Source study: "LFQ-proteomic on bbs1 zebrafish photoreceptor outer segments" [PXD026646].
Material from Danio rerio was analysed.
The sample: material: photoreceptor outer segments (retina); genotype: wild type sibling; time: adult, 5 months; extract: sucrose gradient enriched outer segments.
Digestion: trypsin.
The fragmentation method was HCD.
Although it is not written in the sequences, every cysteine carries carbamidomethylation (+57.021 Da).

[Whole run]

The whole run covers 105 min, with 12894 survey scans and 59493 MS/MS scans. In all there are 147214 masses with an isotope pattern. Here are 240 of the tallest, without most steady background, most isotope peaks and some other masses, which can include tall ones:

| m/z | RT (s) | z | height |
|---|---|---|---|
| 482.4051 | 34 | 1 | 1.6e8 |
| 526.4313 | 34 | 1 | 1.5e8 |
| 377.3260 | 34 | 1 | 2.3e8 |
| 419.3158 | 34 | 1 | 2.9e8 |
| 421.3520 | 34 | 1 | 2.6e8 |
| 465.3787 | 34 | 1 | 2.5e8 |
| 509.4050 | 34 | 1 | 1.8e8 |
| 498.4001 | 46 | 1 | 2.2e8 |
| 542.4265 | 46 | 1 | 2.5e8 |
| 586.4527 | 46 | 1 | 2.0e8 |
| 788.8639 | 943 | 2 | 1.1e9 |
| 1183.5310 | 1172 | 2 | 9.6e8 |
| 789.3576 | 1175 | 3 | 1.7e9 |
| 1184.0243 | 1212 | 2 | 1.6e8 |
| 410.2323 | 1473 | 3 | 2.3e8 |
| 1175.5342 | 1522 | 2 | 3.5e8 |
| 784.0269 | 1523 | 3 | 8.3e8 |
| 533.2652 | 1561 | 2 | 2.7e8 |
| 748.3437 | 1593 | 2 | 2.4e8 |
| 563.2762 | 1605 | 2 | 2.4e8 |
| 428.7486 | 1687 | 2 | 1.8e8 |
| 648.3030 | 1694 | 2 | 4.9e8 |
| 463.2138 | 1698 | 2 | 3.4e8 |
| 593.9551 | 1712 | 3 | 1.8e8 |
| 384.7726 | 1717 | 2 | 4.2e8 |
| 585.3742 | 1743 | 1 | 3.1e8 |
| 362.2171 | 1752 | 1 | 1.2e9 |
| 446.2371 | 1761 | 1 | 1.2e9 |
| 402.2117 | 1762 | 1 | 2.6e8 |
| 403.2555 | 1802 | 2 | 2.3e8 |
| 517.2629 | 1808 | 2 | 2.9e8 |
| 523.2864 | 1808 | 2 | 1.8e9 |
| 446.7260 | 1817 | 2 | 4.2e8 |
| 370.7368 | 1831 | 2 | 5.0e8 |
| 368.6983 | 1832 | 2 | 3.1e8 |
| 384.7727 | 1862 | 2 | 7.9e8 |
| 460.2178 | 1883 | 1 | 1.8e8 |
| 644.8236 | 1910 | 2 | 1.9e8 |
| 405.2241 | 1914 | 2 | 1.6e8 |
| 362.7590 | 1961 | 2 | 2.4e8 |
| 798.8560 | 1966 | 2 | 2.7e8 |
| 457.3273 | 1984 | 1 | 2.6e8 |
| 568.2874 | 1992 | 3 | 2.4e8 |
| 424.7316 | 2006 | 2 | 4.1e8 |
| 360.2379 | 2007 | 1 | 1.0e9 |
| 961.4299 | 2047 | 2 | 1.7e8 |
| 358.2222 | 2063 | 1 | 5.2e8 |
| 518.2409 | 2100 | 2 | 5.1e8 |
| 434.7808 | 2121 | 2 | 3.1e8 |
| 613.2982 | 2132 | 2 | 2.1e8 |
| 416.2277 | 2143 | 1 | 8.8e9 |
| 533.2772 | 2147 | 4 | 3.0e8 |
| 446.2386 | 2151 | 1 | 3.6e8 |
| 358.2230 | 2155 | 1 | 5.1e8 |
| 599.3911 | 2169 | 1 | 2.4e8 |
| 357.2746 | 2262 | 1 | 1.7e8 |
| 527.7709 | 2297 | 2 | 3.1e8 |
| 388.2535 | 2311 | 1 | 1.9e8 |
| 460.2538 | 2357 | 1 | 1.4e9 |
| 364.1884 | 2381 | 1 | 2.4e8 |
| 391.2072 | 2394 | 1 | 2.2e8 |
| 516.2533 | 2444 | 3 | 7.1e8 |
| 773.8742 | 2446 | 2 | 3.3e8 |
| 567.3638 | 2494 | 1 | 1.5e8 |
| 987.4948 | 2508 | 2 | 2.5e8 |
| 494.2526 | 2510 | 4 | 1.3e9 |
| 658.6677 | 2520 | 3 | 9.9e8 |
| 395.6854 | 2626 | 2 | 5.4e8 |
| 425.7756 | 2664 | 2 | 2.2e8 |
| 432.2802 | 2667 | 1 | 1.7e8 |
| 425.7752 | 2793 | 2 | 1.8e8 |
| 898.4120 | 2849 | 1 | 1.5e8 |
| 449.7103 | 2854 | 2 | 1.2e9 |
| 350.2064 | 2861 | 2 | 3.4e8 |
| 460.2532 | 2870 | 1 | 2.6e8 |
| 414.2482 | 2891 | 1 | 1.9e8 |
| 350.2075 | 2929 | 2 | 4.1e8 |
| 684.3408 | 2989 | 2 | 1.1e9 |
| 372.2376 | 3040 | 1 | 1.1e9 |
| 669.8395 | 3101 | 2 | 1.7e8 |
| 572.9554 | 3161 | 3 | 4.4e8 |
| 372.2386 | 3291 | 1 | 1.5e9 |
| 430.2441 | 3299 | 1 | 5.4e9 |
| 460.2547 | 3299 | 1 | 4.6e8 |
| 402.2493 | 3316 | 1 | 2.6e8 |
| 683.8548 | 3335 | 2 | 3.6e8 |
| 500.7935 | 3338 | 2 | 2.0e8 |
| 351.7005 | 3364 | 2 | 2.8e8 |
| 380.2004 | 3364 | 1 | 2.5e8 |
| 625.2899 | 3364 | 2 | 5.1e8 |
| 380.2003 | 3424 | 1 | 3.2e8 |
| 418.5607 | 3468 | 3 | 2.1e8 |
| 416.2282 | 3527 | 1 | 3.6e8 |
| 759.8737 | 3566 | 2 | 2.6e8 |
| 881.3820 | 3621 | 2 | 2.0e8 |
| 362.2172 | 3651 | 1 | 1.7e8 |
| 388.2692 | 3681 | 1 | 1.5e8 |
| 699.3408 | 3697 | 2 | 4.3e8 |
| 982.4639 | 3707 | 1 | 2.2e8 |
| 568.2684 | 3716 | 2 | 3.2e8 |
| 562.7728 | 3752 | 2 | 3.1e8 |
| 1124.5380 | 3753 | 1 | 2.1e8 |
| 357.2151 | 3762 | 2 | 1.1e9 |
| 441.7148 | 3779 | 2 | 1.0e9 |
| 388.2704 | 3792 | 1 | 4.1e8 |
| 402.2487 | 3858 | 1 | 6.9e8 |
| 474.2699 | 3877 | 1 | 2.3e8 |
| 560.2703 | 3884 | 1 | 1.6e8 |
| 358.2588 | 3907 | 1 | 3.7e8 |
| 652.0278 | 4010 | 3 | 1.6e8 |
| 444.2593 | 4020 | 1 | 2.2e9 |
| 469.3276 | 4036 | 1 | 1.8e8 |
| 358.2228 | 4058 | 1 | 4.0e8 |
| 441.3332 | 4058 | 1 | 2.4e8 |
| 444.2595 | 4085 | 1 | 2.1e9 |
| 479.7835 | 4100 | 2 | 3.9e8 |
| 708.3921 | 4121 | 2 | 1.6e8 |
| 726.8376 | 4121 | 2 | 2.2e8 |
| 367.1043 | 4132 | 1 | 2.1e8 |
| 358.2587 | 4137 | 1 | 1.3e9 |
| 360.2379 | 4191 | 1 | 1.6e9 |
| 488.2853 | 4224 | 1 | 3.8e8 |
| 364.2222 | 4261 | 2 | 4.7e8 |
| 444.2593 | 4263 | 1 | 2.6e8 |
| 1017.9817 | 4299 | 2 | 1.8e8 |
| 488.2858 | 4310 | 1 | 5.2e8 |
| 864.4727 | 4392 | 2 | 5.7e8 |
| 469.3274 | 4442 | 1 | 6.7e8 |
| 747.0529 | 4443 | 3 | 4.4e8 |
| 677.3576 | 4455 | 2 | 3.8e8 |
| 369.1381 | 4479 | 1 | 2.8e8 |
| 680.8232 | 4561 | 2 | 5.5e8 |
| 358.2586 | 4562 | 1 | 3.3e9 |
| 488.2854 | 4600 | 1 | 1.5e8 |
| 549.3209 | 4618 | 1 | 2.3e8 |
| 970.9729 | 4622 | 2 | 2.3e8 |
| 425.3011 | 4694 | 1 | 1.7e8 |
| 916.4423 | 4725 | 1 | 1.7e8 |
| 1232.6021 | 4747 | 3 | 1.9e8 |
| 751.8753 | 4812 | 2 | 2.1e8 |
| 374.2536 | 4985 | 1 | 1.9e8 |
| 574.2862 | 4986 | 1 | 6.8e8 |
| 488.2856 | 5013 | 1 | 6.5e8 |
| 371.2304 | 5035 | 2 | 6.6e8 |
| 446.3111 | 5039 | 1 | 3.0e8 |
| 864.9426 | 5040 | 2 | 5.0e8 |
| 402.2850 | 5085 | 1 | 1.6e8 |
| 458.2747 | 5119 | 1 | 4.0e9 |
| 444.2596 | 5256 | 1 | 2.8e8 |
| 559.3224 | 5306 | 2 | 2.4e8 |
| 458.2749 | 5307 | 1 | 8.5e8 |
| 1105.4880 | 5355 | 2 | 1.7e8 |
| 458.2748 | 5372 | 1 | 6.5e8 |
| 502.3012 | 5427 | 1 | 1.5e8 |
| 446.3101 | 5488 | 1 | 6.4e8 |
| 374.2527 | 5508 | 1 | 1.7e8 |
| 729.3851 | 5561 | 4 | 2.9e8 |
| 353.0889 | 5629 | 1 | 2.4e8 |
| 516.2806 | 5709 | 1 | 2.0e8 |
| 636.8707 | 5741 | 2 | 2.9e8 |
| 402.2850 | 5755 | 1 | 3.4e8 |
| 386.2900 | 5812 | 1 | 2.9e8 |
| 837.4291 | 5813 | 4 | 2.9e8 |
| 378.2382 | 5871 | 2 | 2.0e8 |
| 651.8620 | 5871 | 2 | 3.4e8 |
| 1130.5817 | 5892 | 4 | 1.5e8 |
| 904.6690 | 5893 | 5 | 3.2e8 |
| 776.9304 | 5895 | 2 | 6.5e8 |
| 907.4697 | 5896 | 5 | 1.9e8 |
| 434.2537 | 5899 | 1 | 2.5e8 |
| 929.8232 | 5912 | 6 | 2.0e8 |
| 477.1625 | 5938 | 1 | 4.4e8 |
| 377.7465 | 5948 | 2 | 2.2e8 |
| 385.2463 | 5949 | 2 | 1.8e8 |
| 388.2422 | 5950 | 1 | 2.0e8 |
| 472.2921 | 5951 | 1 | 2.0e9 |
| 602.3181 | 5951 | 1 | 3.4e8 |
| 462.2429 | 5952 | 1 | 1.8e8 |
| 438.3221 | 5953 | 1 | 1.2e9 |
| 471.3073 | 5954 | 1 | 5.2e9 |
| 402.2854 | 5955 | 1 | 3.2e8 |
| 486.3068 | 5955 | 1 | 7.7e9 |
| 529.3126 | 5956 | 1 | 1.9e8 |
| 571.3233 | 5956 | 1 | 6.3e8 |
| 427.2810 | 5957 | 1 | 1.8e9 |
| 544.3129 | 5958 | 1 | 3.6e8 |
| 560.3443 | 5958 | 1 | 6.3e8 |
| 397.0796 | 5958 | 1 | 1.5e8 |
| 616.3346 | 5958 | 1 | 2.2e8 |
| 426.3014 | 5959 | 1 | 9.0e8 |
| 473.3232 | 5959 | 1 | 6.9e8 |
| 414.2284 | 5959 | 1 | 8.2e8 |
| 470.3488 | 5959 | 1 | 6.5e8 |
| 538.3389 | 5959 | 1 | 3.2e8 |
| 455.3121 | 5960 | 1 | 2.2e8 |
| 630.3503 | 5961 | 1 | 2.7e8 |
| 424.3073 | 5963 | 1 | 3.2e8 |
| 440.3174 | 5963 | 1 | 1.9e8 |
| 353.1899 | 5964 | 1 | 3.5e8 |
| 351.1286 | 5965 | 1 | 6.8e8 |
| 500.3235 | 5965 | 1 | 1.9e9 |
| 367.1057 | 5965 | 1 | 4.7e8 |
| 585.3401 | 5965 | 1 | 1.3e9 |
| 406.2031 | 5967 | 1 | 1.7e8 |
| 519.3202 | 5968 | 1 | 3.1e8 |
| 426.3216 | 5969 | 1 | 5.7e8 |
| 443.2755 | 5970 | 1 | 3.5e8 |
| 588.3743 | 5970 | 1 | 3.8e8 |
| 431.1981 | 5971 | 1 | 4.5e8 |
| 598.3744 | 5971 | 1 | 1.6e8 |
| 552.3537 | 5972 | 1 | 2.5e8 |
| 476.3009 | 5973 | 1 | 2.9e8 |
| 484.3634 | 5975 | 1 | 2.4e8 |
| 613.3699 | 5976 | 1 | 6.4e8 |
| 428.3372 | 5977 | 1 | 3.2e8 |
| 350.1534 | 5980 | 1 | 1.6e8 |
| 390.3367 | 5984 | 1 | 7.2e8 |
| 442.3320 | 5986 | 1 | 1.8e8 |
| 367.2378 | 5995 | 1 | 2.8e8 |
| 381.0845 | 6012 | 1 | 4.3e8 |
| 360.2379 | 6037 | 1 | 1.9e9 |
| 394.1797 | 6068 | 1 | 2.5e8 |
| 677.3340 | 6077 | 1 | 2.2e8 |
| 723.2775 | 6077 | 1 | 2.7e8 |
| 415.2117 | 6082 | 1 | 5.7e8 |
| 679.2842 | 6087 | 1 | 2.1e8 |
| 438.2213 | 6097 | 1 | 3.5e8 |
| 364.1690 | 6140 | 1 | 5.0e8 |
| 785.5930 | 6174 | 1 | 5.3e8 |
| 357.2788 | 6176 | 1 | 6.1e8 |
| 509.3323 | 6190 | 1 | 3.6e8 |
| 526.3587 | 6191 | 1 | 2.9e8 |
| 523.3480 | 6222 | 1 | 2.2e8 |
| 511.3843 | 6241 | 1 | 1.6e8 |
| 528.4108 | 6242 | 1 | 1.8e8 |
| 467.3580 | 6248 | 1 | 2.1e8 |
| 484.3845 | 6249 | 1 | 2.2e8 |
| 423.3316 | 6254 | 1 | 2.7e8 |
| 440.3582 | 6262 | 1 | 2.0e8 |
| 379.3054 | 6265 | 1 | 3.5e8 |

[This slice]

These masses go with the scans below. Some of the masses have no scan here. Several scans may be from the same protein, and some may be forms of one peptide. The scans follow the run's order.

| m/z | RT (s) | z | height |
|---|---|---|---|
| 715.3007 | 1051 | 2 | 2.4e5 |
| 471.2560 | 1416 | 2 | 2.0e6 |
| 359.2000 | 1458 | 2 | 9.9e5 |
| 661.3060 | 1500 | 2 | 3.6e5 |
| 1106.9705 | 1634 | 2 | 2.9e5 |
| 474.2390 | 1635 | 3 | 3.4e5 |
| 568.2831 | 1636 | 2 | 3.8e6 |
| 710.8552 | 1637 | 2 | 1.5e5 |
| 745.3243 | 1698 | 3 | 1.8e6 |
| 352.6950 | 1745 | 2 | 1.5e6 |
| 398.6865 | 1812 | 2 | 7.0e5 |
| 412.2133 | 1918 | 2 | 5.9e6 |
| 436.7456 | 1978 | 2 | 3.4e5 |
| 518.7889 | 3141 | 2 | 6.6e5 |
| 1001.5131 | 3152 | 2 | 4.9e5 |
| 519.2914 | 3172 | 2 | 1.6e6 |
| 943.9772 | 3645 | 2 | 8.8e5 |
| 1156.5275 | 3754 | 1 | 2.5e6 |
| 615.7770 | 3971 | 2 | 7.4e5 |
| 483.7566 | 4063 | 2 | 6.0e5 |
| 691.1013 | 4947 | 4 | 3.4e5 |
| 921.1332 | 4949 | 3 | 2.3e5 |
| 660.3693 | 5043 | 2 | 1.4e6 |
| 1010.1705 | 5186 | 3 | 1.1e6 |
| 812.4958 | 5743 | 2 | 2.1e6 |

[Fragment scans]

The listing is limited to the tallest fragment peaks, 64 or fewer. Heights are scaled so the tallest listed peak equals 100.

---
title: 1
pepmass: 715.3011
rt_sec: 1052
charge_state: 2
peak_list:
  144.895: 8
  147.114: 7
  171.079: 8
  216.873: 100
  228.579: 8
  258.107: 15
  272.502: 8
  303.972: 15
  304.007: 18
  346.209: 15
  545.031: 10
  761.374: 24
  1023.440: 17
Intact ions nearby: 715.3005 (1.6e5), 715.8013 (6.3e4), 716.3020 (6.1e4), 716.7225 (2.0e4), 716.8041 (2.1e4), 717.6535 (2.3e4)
Peptide call: STSMDM[+15.9949]GEGTAAQK
Confidence: highly likely, 90%
Protein: Enolase-phosphatase E1 (si:ch211-137a8.4, X1WH50)
Labelled peaks:
m/z 147.114: y1
m/z 171.079: b2-18
m/z 258.107: b3-18
m/z 346.209: y3
m/z 761.374: y8
m/z 1023.440: y10

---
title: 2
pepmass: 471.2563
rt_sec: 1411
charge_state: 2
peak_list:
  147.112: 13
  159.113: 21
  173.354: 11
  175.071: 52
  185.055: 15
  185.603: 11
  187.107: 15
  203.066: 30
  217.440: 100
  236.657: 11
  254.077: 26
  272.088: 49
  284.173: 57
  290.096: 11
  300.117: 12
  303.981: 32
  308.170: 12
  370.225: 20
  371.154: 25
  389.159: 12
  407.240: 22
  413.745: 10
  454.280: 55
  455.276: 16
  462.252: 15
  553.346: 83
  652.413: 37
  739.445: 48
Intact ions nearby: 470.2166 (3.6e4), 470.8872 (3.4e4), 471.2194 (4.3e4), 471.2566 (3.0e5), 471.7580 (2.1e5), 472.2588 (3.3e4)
Peptide call: DSSVVGIHK
Confidence: almost certain, 99%
Protein: Enolase-phosphatase E1 (si:ch211-137a8.4, X1WH50)
Labelled peaks:
m/z 147.112: y1
m/z 159.113: internal SV-28
m/z 175.071: a2
m/z 185.055: b2-18
m/z 187.107: internal SV
m/z 203.066: b2
m/z 272.088: b3-18
m/z 284.173: y2
m/z 290.096: b3
m/z 308.170: internal GIH
m/z 370.225: y7(2+)
m/z 371.154: b4-18
m/z 407.240: internal VGIH
m/z 413.745: y8(2+)
m/z 454.280: y4
m/z 462.252: precursor-18(2+)
m/z 553.346: y5
m/z 652.413: y6
m/z 739.445: y7

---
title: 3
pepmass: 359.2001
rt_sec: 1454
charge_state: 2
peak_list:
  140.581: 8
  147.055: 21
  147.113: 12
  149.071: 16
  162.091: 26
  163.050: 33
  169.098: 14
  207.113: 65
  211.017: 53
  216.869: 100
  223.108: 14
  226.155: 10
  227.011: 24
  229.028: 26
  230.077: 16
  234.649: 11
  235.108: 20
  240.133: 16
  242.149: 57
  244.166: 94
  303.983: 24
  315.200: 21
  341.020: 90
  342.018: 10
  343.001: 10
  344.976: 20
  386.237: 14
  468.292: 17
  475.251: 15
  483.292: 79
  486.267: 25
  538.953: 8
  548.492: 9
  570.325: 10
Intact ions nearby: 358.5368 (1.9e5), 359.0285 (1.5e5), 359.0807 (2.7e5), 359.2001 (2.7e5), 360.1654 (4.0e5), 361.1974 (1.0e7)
Peptide call: FSAPAPK
Confidence: highly likely, 90%
Alternative assignments: FSPAAPK (less likely, 10%)
Protein: Origin recognition complex subunit 1 (orc1, F1QLF9)
Labelled peaks, assuming the first:
m/z 147.113: y1
m/z 207.113: a2
m/z 226.155: y2-18
m/z 235.108: b2
m/z 240.133: internal APA
m/z 242.149: y5(2+)
m/z 244.166: y2
m/z 315.200: y3
m/z 483.292: y5
m/z 570.325: y6

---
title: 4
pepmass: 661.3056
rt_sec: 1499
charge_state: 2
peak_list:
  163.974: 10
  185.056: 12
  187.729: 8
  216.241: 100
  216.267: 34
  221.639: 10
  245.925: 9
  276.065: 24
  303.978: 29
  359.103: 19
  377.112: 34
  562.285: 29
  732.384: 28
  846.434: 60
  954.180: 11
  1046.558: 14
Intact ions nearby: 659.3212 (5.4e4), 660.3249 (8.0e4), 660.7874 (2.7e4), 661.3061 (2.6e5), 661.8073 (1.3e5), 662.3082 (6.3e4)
Peptide call: CDTVNAVAQSEK
Confidence: highly likely, 90%
Protein: Enolase-phosphatase E1 (si:ch211-137a8.4, X1WH50)
Labelled peaks:
m/z 276.065: b2
m/z 359.103: b3-18
m/z 377.112: b3
m/z 562.285: y5
m/z 732.384: y7
m/z 846.434: y8
m/z 1046.558: y10

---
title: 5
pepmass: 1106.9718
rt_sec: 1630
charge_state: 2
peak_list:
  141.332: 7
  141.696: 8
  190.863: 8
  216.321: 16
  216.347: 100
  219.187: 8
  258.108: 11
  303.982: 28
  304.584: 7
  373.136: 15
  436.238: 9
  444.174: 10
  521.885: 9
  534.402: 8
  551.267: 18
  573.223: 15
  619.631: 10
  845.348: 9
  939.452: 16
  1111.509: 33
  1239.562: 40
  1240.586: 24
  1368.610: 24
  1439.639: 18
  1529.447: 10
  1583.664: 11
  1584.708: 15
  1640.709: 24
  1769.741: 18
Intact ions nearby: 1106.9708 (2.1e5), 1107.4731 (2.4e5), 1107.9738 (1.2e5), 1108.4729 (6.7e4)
Peptide call: DAEGAEGGSAEGAGDSSTLDSTTK
Confidence: highly likely, 90%
Protein: Enolase-phosphatase E1 (si:ch211-137a8.4, X1WH50)
Labelled peaks:
m/z 258.108: internal AEG
m/z 373.136: b4
m/z 436.238: y4
m/z 444.174: b5
m/z 551.267: y5
m/z 573.223: b6
m/z 939.452: y9
m/z 1111.509: y11
m/z 1239.562: y13
m/z 1368.610: y14
m/z 1439.639: y15
m/z 1640.709: y18
m/z 1769.741: y19

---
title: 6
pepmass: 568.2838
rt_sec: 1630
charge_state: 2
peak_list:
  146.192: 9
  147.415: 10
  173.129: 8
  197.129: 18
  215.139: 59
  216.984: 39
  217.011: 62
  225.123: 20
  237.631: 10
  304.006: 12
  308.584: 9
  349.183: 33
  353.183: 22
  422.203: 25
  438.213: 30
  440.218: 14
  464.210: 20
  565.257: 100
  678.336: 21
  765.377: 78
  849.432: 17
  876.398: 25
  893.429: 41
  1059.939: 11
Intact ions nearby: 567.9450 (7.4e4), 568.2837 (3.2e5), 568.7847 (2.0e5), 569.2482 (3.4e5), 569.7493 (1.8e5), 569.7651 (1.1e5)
Peptide call: EIQSITDSSR
Confidence: almost certain, 99%
Protein: Solute carrier family 12 member 5 isoform X1 (slc12a5a, A0AC58JWE2)
Labelled peaks:
m/z 215.139: a2
m/z 225.123: b2-18
m/z 349.183: y3
m/z 353.183: b3-18
m/z 438.213: y8-18(2+)
m/z 440.218: b4-18
m/z 464.210: y4
m/z 565.257: y5
m/z 678.336: y6
m/z 765.377: y7
m/z 876.398: y8-17
m/z 893.429: y8

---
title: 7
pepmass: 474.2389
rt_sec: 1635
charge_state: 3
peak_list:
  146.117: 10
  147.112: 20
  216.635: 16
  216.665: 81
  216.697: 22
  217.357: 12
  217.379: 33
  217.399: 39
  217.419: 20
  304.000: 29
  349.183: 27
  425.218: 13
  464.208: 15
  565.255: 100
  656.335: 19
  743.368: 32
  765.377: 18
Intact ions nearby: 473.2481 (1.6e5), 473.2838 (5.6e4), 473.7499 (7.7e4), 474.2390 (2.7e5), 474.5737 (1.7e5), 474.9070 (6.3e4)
Against scan 6, this peptide measures about 285.14 Da heavier. Recurring here: that scan's y3, y4, y5 and y7.
Peptide call: EREIQSITDSSR
Confidence: highly likely, 90%
Protein: Solute carrier family 12 member 5 isoform X1 (slc12a5a, A0AC58JWE2)
Labelled peaks:
m/z 349.183: y3
m/z 464.208: y4
m/z 565.255: y5
m/z 656.335: b5
m/z 743.368: b6
m/z 765.377: y7

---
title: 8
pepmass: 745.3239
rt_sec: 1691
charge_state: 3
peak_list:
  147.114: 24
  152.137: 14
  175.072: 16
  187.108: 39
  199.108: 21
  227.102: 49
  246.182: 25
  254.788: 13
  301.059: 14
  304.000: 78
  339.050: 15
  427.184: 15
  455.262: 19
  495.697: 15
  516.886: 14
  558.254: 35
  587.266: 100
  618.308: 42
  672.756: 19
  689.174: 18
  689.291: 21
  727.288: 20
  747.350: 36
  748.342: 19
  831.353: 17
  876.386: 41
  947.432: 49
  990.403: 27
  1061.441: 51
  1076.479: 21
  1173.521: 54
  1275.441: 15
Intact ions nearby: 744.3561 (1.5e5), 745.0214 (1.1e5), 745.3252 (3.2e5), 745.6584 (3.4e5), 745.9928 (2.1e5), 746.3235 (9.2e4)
Peptide call: DSSDVKDENAPEAEEGAEDVK
Confidence: highly likely, 90%
Protein: Enolase-phosphatase E1 (si:ch211-137a8.4, X1WH50)
Labelled peaks:
m/z 147.114: y1
m/z 175.072: a2
m/z 199.108: internal PE-28
m/z 227.102: internal PE
m/z 246.182: y2
m/z 427.184: internal PEAE
m/z 495.697: b9(2+)
m/z 587.266: y11(2+)
m/z 618.308: y6
m/z 747.350: y7
m/z 876.386: y8
m/z 947.432: y9
m/z 990.403: b9
m/z 1061.441: b10
m/z 1076.479: y10
m/z 1173.521: y11

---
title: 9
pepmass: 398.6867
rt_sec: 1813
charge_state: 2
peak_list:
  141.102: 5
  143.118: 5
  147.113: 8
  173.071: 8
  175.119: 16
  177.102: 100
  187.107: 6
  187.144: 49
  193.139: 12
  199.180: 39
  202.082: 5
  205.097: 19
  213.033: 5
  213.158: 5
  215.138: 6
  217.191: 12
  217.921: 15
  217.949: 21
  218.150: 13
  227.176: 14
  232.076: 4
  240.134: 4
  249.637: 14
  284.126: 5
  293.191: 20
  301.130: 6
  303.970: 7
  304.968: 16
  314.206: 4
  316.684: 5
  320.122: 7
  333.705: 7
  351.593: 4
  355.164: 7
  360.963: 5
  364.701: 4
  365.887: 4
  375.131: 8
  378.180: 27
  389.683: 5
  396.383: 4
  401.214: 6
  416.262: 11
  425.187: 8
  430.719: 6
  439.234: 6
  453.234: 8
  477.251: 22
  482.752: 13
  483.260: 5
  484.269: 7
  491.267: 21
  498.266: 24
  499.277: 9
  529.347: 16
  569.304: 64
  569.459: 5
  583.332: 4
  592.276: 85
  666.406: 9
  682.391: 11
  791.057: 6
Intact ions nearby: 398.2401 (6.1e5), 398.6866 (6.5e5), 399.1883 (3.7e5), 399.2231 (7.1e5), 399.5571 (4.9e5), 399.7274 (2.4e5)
Peptide call: GFDVCAK
Confidence: highly likely, 95%
Protein: Solute carrier family 12 member 5 isoform X1 (slc12a5a, A0AC58JWE2)
Labelled peaks:
m/z 147.113: y1
m/z 177.102: a2
m/z 205.097: b2
m/z 218.150: y2
m/z 320.122: b3
m/z 375.131: internal DVC
m/z 378.180: y3
m/z 389.683: precursor-18(2+)
m/z 477.251: y4
m/z 592.276: y5
Probable second peptide in the scan: IIAPPER [z=2] - y1 175.119, b2 227.176, y3 401.214, y4 498.266, y5 569.304, y6 682.391

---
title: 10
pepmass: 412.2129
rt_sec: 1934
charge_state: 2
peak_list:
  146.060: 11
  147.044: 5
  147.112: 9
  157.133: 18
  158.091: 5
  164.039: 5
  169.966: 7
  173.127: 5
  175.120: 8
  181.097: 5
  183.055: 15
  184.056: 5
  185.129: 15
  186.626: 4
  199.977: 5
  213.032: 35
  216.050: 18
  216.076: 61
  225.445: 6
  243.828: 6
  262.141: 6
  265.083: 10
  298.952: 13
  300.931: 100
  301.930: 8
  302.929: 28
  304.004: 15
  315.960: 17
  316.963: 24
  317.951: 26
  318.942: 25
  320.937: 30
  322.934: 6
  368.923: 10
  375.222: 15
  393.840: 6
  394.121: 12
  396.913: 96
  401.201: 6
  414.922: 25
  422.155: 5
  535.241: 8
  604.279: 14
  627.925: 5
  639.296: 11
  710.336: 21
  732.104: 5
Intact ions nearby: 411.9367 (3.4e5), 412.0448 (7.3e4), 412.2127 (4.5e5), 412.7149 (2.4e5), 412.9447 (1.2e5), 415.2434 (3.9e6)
Peptide call: IASEFEK
Confidence: about even, 60%
Alternative assignments: something unlisted (about even, 40%)
Protein: Interferon-induced very large GTPase 1 (LOC100334219, A0AC58J0M7), if the peptide is right
Labelled peaks:
m/z 147.112: y1
m/z 157.133: a2
m/z 185.129: b2
m/z 401.201: b4
m/z 535.241: y4-17
m/z 639.296: y5
m/z 710.336: y6

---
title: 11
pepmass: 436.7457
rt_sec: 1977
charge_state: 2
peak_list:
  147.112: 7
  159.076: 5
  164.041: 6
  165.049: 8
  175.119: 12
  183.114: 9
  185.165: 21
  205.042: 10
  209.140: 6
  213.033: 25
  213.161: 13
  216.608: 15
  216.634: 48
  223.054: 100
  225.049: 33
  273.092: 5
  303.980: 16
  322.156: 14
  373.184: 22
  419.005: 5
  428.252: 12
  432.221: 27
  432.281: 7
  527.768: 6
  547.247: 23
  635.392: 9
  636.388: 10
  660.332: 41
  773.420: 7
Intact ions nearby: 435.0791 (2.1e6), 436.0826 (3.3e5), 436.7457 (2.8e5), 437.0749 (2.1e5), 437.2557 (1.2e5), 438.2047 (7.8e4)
Peptide call: VLIDAGER
Confidence: highly likely, 95%
Protein: Endoribonuclease LACTB2 (lactb2, Q6NYF0)
Labelled peaks:
m/z 175.119: y1
m/z 185.165: a2
m/z 213.161: b2
m/z 322.156: y6-17(2+)
m/z 432.221: y4
m/z 547.247: y5
m/z 660.332: y6
m/z 773.420: y7

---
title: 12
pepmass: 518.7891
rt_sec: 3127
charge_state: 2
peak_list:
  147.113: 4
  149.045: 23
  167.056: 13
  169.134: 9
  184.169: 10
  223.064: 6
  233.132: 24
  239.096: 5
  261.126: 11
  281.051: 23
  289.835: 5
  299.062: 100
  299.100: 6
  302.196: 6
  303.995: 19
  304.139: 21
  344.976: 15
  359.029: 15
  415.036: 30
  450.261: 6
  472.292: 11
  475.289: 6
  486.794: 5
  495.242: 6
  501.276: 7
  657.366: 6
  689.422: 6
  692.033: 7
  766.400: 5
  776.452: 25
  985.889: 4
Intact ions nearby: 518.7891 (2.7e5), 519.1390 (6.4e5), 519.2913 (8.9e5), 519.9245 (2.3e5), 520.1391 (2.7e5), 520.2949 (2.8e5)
Peptide call: M[+15.9949]LSLTSQLK
Confidence: more likely than not, 80%
Alternative assignments: something unlisted (less likely, 20%)
Protein: Solute carrier family 12 member 5 isoform X1 (slc12a5a, A0AC58JWE2), if the peptide is right
Labelled peaks:
m/z 147.113: y1
m/z 233.132: a2
m/z 261.126: b2
m/z 475.289: y4
m/z 486.794: precursor-64(2+)
m/z 689.422: y6
m/z 776.452: y7

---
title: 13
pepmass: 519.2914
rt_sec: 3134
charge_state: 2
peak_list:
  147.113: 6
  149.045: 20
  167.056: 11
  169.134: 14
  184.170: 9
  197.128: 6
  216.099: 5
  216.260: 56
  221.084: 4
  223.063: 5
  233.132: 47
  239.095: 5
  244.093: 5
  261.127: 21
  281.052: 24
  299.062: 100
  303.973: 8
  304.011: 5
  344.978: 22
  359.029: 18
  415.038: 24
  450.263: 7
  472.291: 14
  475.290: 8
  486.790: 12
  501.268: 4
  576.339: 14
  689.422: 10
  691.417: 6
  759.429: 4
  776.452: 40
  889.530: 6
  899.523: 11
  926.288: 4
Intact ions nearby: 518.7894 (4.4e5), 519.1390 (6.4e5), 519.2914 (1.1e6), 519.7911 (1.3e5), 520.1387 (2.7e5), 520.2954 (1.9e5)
Peptide call: M[+15.9949]LSLTSQLK selected as M+1
Confidence: almost certain, 99%
Protein: Solute carrier family 12 member 5 isoform X1 (slc12a5a, A0AC58JWE2)
Labelled peaks:
m/z 147.113: y1
m/z 197.128: b2-64
m/z 233.132: a2
m/z 261.127: b2
m/z 475.290: y4
m/z 486.790: precursor-64(2+)
m/z 576.339: y5
m/z 689.422: y6
m/z 759.429: y7-17
m/z 776.452: y7
m/z 889.530: y8

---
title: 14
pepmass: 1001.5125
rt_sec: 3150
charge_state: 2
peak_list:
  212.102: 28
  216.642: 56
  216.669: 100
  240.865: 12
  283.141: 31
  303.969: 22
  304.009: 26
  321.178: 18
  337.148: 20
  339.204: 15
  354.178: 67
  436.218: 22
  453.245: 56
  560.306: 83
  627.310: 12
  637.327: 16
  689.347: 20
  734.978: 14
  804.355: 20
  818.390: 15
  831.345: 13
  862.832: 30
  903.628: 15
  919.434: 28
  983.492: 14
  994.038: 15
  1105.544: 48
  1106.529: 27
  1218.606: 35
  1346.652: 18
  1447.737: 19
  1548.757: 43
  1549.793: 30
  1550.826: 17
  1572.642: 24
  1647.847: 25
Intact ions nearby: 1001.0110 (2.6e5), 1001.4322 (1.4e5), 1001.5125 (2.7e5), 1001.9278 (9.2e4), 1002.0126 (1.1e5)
Peptide call: NPAAVTTQLSVTEEPAASSK selected as M+1
Confidence: almost certain, 99%
Protein: Solute carrier family 12 member 5 isoform X1 (slc12a5a, A0AC58JWE2)
Labelled peaks:
m/z 212.102: b2
m/z 283.141: b3
m/z 321.178: y3
m/z 337.148: b4-17
m/z 339.204: internal PAAV
m/z 354.178: b4
m/z 436.218: b5-17
m/z 453.245: b5
m/z 560.306: y6
m/z 637.327: b7-18
m/z 689.347: y7
m/z 818.390: y8
m/z 919.434: y9
m/z 1105.544: y11
m/z 1218.606: y12
m/z 1447.737: y14
m/z 1548.757: y15
m/z 1647.847: y16

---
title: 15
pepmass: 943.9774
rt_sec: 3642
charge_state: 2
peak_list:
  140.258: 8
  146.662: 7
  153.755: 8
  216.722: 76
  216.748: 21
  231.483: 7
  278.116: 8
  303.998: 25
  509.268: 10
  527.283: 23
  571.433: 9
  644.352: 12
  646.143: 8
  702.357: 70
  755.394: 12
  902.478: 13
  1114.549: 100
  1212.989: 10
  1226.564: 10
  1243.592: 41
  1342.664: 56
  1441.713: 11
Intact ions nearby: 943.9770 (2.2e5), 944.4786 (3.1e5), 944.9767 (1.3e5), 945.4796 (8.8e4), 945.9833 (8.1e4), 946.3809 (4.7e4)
Peptide call: TGLSSVVEPDSIPTNTNR
Confidence: highly likely, 90%
Protein: Solute carrier family 12 member 5 isoform X1 (slc12a5a, A0AC58JWE2)
Labelled peaks:
m/z 527.283: b6-18
m/z 644.352: b7
m/z 702.357: y6
m/z 755.394: b8-18
m/z 902.478: y8
m/z 1114.549: y10
m/z 1226.564: y11-17
m/z 1243.592: y11
m/z 1342.664: y12
m/z 1441.713: y13

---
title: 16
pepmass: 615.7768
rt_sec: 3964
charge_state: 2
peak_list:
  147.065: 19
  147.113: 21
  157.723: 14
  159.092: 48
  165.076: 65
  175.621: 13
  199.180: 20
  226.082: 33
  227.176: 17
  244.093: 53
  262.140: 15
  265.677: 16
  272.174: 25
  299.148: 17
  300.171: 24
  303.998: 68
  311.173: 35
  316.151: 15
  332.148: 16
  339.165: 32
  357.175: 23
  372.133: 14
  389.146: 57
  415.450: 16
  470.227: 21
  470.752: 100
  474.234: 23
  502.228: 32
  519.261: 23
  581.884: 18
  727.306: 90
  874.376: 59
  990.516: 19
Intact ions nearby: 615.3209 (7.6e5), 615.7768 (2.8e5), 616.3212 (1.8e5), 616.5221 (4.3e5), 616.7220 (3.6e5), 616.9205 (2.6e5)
Peptide call: ENLFGNYMDK
Confidence: almost certain, 99%
Protein: Solute carrier family 12 member 5 isoform X1 (slc12a5a, A0AC58JWE2)
Labelled peaks:
m/z 147.113: y1
m/z 226.082: b2-18
m/z 244.093: b2
m/z 262.140: y2
m/z 339.165: b3-18
m/z 357.175: b3
m/z 727.306: y6
m/z 874.376: y7

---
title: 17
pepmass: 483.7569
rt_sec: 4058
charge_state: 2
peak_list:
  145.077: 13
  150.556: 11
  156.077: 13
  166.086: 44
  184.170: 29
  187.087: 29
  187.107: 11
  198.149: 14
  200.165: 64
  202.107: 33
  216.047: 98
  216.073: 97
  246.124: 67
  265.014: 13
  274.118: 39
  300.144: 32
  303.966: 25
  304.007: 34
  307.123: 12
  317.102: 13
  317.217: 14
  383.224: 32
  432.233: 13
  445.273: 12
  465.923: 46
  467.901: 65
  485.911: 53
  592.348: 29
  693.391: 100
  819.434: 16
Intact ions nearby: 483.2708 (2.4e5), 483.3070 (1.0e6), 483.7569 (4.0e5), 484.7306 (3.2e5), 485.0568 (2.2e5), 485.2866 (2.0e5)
Peptide call: SWTFQGLK
Confidence: almost certain, 98%
Protein: Enolase-phosphatase E1 (si:ch211-137a8.4, X1WH50)
Labelled peaks:
m/z 246.124: a2
m/z 274.118: b2
m/z 317.217: y3
m/z 445.273: y4
m/z 592.348: y5
m/z 693.391: y6

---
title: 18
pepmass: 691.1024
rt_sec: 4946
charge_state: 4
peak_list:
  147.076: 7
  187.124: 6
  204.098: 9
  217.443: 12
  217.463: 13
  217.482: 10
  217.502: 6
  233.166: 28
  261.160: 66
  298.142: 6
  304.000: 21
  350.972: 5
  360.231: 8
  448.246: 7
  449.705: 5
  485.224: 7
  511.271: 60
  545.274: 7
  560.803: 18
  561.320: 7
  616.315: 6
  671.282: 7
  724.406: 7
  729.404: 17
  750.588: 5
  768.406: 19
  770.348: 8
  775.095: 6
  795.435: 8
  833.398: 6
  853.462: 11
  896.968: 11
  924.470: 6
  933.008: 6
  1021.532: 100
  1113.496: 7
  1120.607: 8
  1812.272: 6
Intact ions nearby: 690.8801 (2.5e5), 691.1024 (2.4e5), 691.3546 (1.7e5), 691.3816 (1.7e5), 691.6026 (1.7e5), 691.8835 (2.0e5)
Peptide call: DAM[+15.9949]SHLVQASGLGGLQHNTVLASWPR
Confidence: highly likely, 90%
Protein: Solute carrier family 12 member 5 isoform X1 (slc12a5a, A0AC58JWE2)
Labelled peaks:
m/z 449.705: b8(2+)
m/z 485.224: b9(2+)
m/z 545.274: y4
m/z 616.315: y5
m/z 671.282: b6
m/z 729.404: y6
m/z 768.406: y14(2+)
m/z 770.348: b7
m/z 853.462: y16(2+)
m/z 896.968: y17(2+)
m/z 1113.496: b11

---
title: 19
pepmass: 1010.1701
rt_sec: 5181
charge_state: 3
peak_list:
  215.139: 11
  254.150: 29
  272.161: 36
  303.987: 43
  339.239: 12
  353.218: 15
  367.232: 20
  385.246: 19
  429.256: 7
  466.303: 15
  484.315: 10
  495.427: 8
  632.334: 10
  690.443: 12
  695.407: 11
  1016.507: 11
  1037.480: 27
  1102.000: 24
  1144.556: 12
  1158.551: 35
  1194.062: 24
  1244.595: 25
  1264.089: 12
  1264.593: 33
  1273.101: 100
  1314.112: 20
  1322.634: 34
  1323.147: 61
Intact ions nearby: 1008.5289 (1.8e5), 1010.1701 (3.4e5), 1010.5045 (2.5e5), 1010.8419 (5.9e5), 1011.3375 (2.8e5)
Peptide call: GLTIVGTALEGTYLENHDQGQQAEQSLR
Confidence: highly likely, 90%
Protein: Solute carrier family 12 member 5 isoform X1 (slc12a5a, A0AC58JWE2)
Labelled peaks:
m/z 215.139: internal LT
m/z 254.150: b3-18
m/z 272.161: b3
m/z 367.232: b4-18
m/z 385.246: b4
m/z 466.303: b5-18
m/z 484.315: b5
m/z 632.334: y5
m/z 695.407: b8-18
m/z 1016.507: y9
m/z 1037.480: y18(2+)
m/z 1102.000: y19(2+)
m/z 1144.556: y10
m/z 1158.551: y20(2+)
m/z 1194.062: y21(2+)
m/z 1244.595: y22(2+)
m/z 1264.089: y23-18(2+)
m/z 1264.593: y23-17(2+)
m/z 1273.101: y23(2+)
m/z 1314.112: y24-17(2+)
m/z 1322.634: y24(2+)
m/z 1323.147: y24(2+) isotope

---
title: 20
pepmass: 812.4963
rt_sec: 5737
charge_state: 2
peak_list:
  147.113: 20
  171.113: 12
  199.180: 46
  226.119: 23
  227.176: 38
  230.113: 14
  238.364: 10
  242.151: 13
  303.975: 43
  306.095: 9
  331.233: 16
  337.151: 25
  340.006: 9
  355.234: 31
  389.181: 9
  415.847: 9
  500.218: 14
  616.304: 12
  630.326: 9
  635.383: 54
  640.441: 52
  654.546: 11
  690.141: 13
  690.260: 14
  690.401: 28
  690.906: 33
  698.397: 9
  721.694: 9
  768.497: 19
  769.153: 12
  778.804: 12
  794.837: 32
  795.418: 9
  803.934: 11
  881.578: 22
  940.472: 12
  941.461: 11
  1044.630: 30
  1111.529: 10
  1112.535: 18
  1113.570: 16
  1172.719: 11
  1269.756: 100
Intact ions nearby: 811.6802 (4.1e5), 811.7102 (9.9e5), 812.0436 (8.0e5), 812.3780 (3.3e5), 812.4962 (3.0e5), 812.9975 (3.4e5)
Peptide call: LLQPQYLQPLVAIK
Confidence: almost certain, 99%
Protein: Sodium/potassium-transporting ATPase subunit beta (atp1b1a, Q6NYH5)
Labelled peaks:
m/z 147.113: y1
m/z 171.113: internal VA
m/z 199.180: a2
m/z 226.119: internal QP
m/z 227.176: b2
m/z 242.151: internal LQ
m/z 331.233: y3
m/z 355.234: b3
m/z 389.181: internal PQY
m/z 630.326: internal PQYLQ
m/z 635.383: y11(2+)
m/z 640.441: y6
m/z 768.497: y7
m/z 881.578: y8
m/z 1269.756: y11

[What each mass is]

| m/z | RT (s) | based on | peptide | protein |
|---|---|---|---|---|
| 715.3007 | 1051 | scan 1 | STSMDM[+15.9949]GEGTAAQK | si:ch211-137a8.4 |
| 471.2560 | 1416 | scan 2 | DSSVVGIHK | si:ch211-137a8.4 |
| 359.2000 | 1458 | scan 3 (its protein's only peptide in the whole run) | FSAPAPK | orc1 (rests on one peptide) |
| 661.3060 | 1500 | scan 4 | CDTVNAVAQSEK | si:ch211-137a8.4 |
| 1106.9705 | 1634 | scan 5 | DAEGAEGGSAEGAGDSSTLDSTTK | si:ch211-137a8.4 |
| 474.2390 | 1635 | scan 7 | EREIQSITDSSR | slc12a5a |
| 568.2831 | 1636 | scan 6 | EIQSITDSSR | slc12a5a |
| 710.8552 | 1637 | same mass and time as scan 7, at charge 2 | EREIQSITDSSR | slc12a5a |
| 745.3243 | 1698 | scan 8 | DSSDVKDENAPEAEEGAEDVK | si:ch211-137a8.4 |
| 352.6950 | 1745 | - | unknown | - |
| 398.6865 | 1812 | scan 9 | GFDVCAK | slc12a5a |
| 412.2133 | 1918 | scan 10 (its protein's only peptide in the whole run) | IASEFEK (uncertain) | Interferon-induced very large GTPase 1 (A0AC58J0M7), if the peptide is right (rests on one peptide) |
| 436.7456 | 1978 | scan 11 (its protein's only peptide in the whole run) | VLIDAGER | lactb2 (rests on one peptide) |
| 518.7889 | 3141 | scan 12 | M[+15.9949]LSLTSQLK (uncertain) | slc12a5a, if the peptide is right |
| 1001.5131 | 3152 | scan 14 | NPAAVTTQLSVTEEPAASSK selected as M+1 | slc12a5a |
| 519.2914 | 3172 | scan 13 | M[+15.9949]LSLTSQLK selected as M+1 | slc12a5a |
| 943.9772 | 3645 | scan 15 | TGLSSVVEPDSIPTNTNR | slc12a5a |
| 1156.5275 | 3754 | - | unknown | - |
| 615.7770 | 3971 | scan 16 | ENLFGNYMDK | slc12a5a |
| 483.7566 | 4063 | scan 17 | SWTFQGLK | si:ch211-137a8.4 |
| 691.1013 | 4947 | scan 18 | DAM[+15.9949]SHLVQASGLGGLQHNTVLASWPR | slc12a5a |
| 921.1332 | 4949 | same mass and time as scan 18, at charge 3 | DAM[+15.9949]SHLVQASGLGGLQHNTVLASWPR | slc12a5a |
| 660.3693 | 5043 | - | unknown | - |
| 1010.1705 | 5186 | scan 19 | GLTIVGTALEGTYLENHDQGQQAEQSLR | slc12a5a |
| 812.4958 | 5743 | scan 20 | LLQPQYLQPLVAIK | atp1b1a |

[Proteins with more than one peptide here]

- Scans 1, 2, 4, 5, 8 and 17: 6 peptides of Enolase-phosphatase E1 (si:ch211-137a8.4, X1WH50). These scans cover residues 268-291, 305-312, 314-322, 327-347, 451-464 and 606-617 of its 622 residues.
- Scans 6, 7, 9, 13, 14, 15, 16, 18 and 19: 9 peptides of Solute carrier family 12 member 5 isoform X1 (slc12a5a, A0AC58JWE2). These scans cover residues 321-327, 379-388, 395-412, 713-721, 725-752, 774-799, 949-960 and 967-986 of its 1145 residues. Scan 12 may belong here too.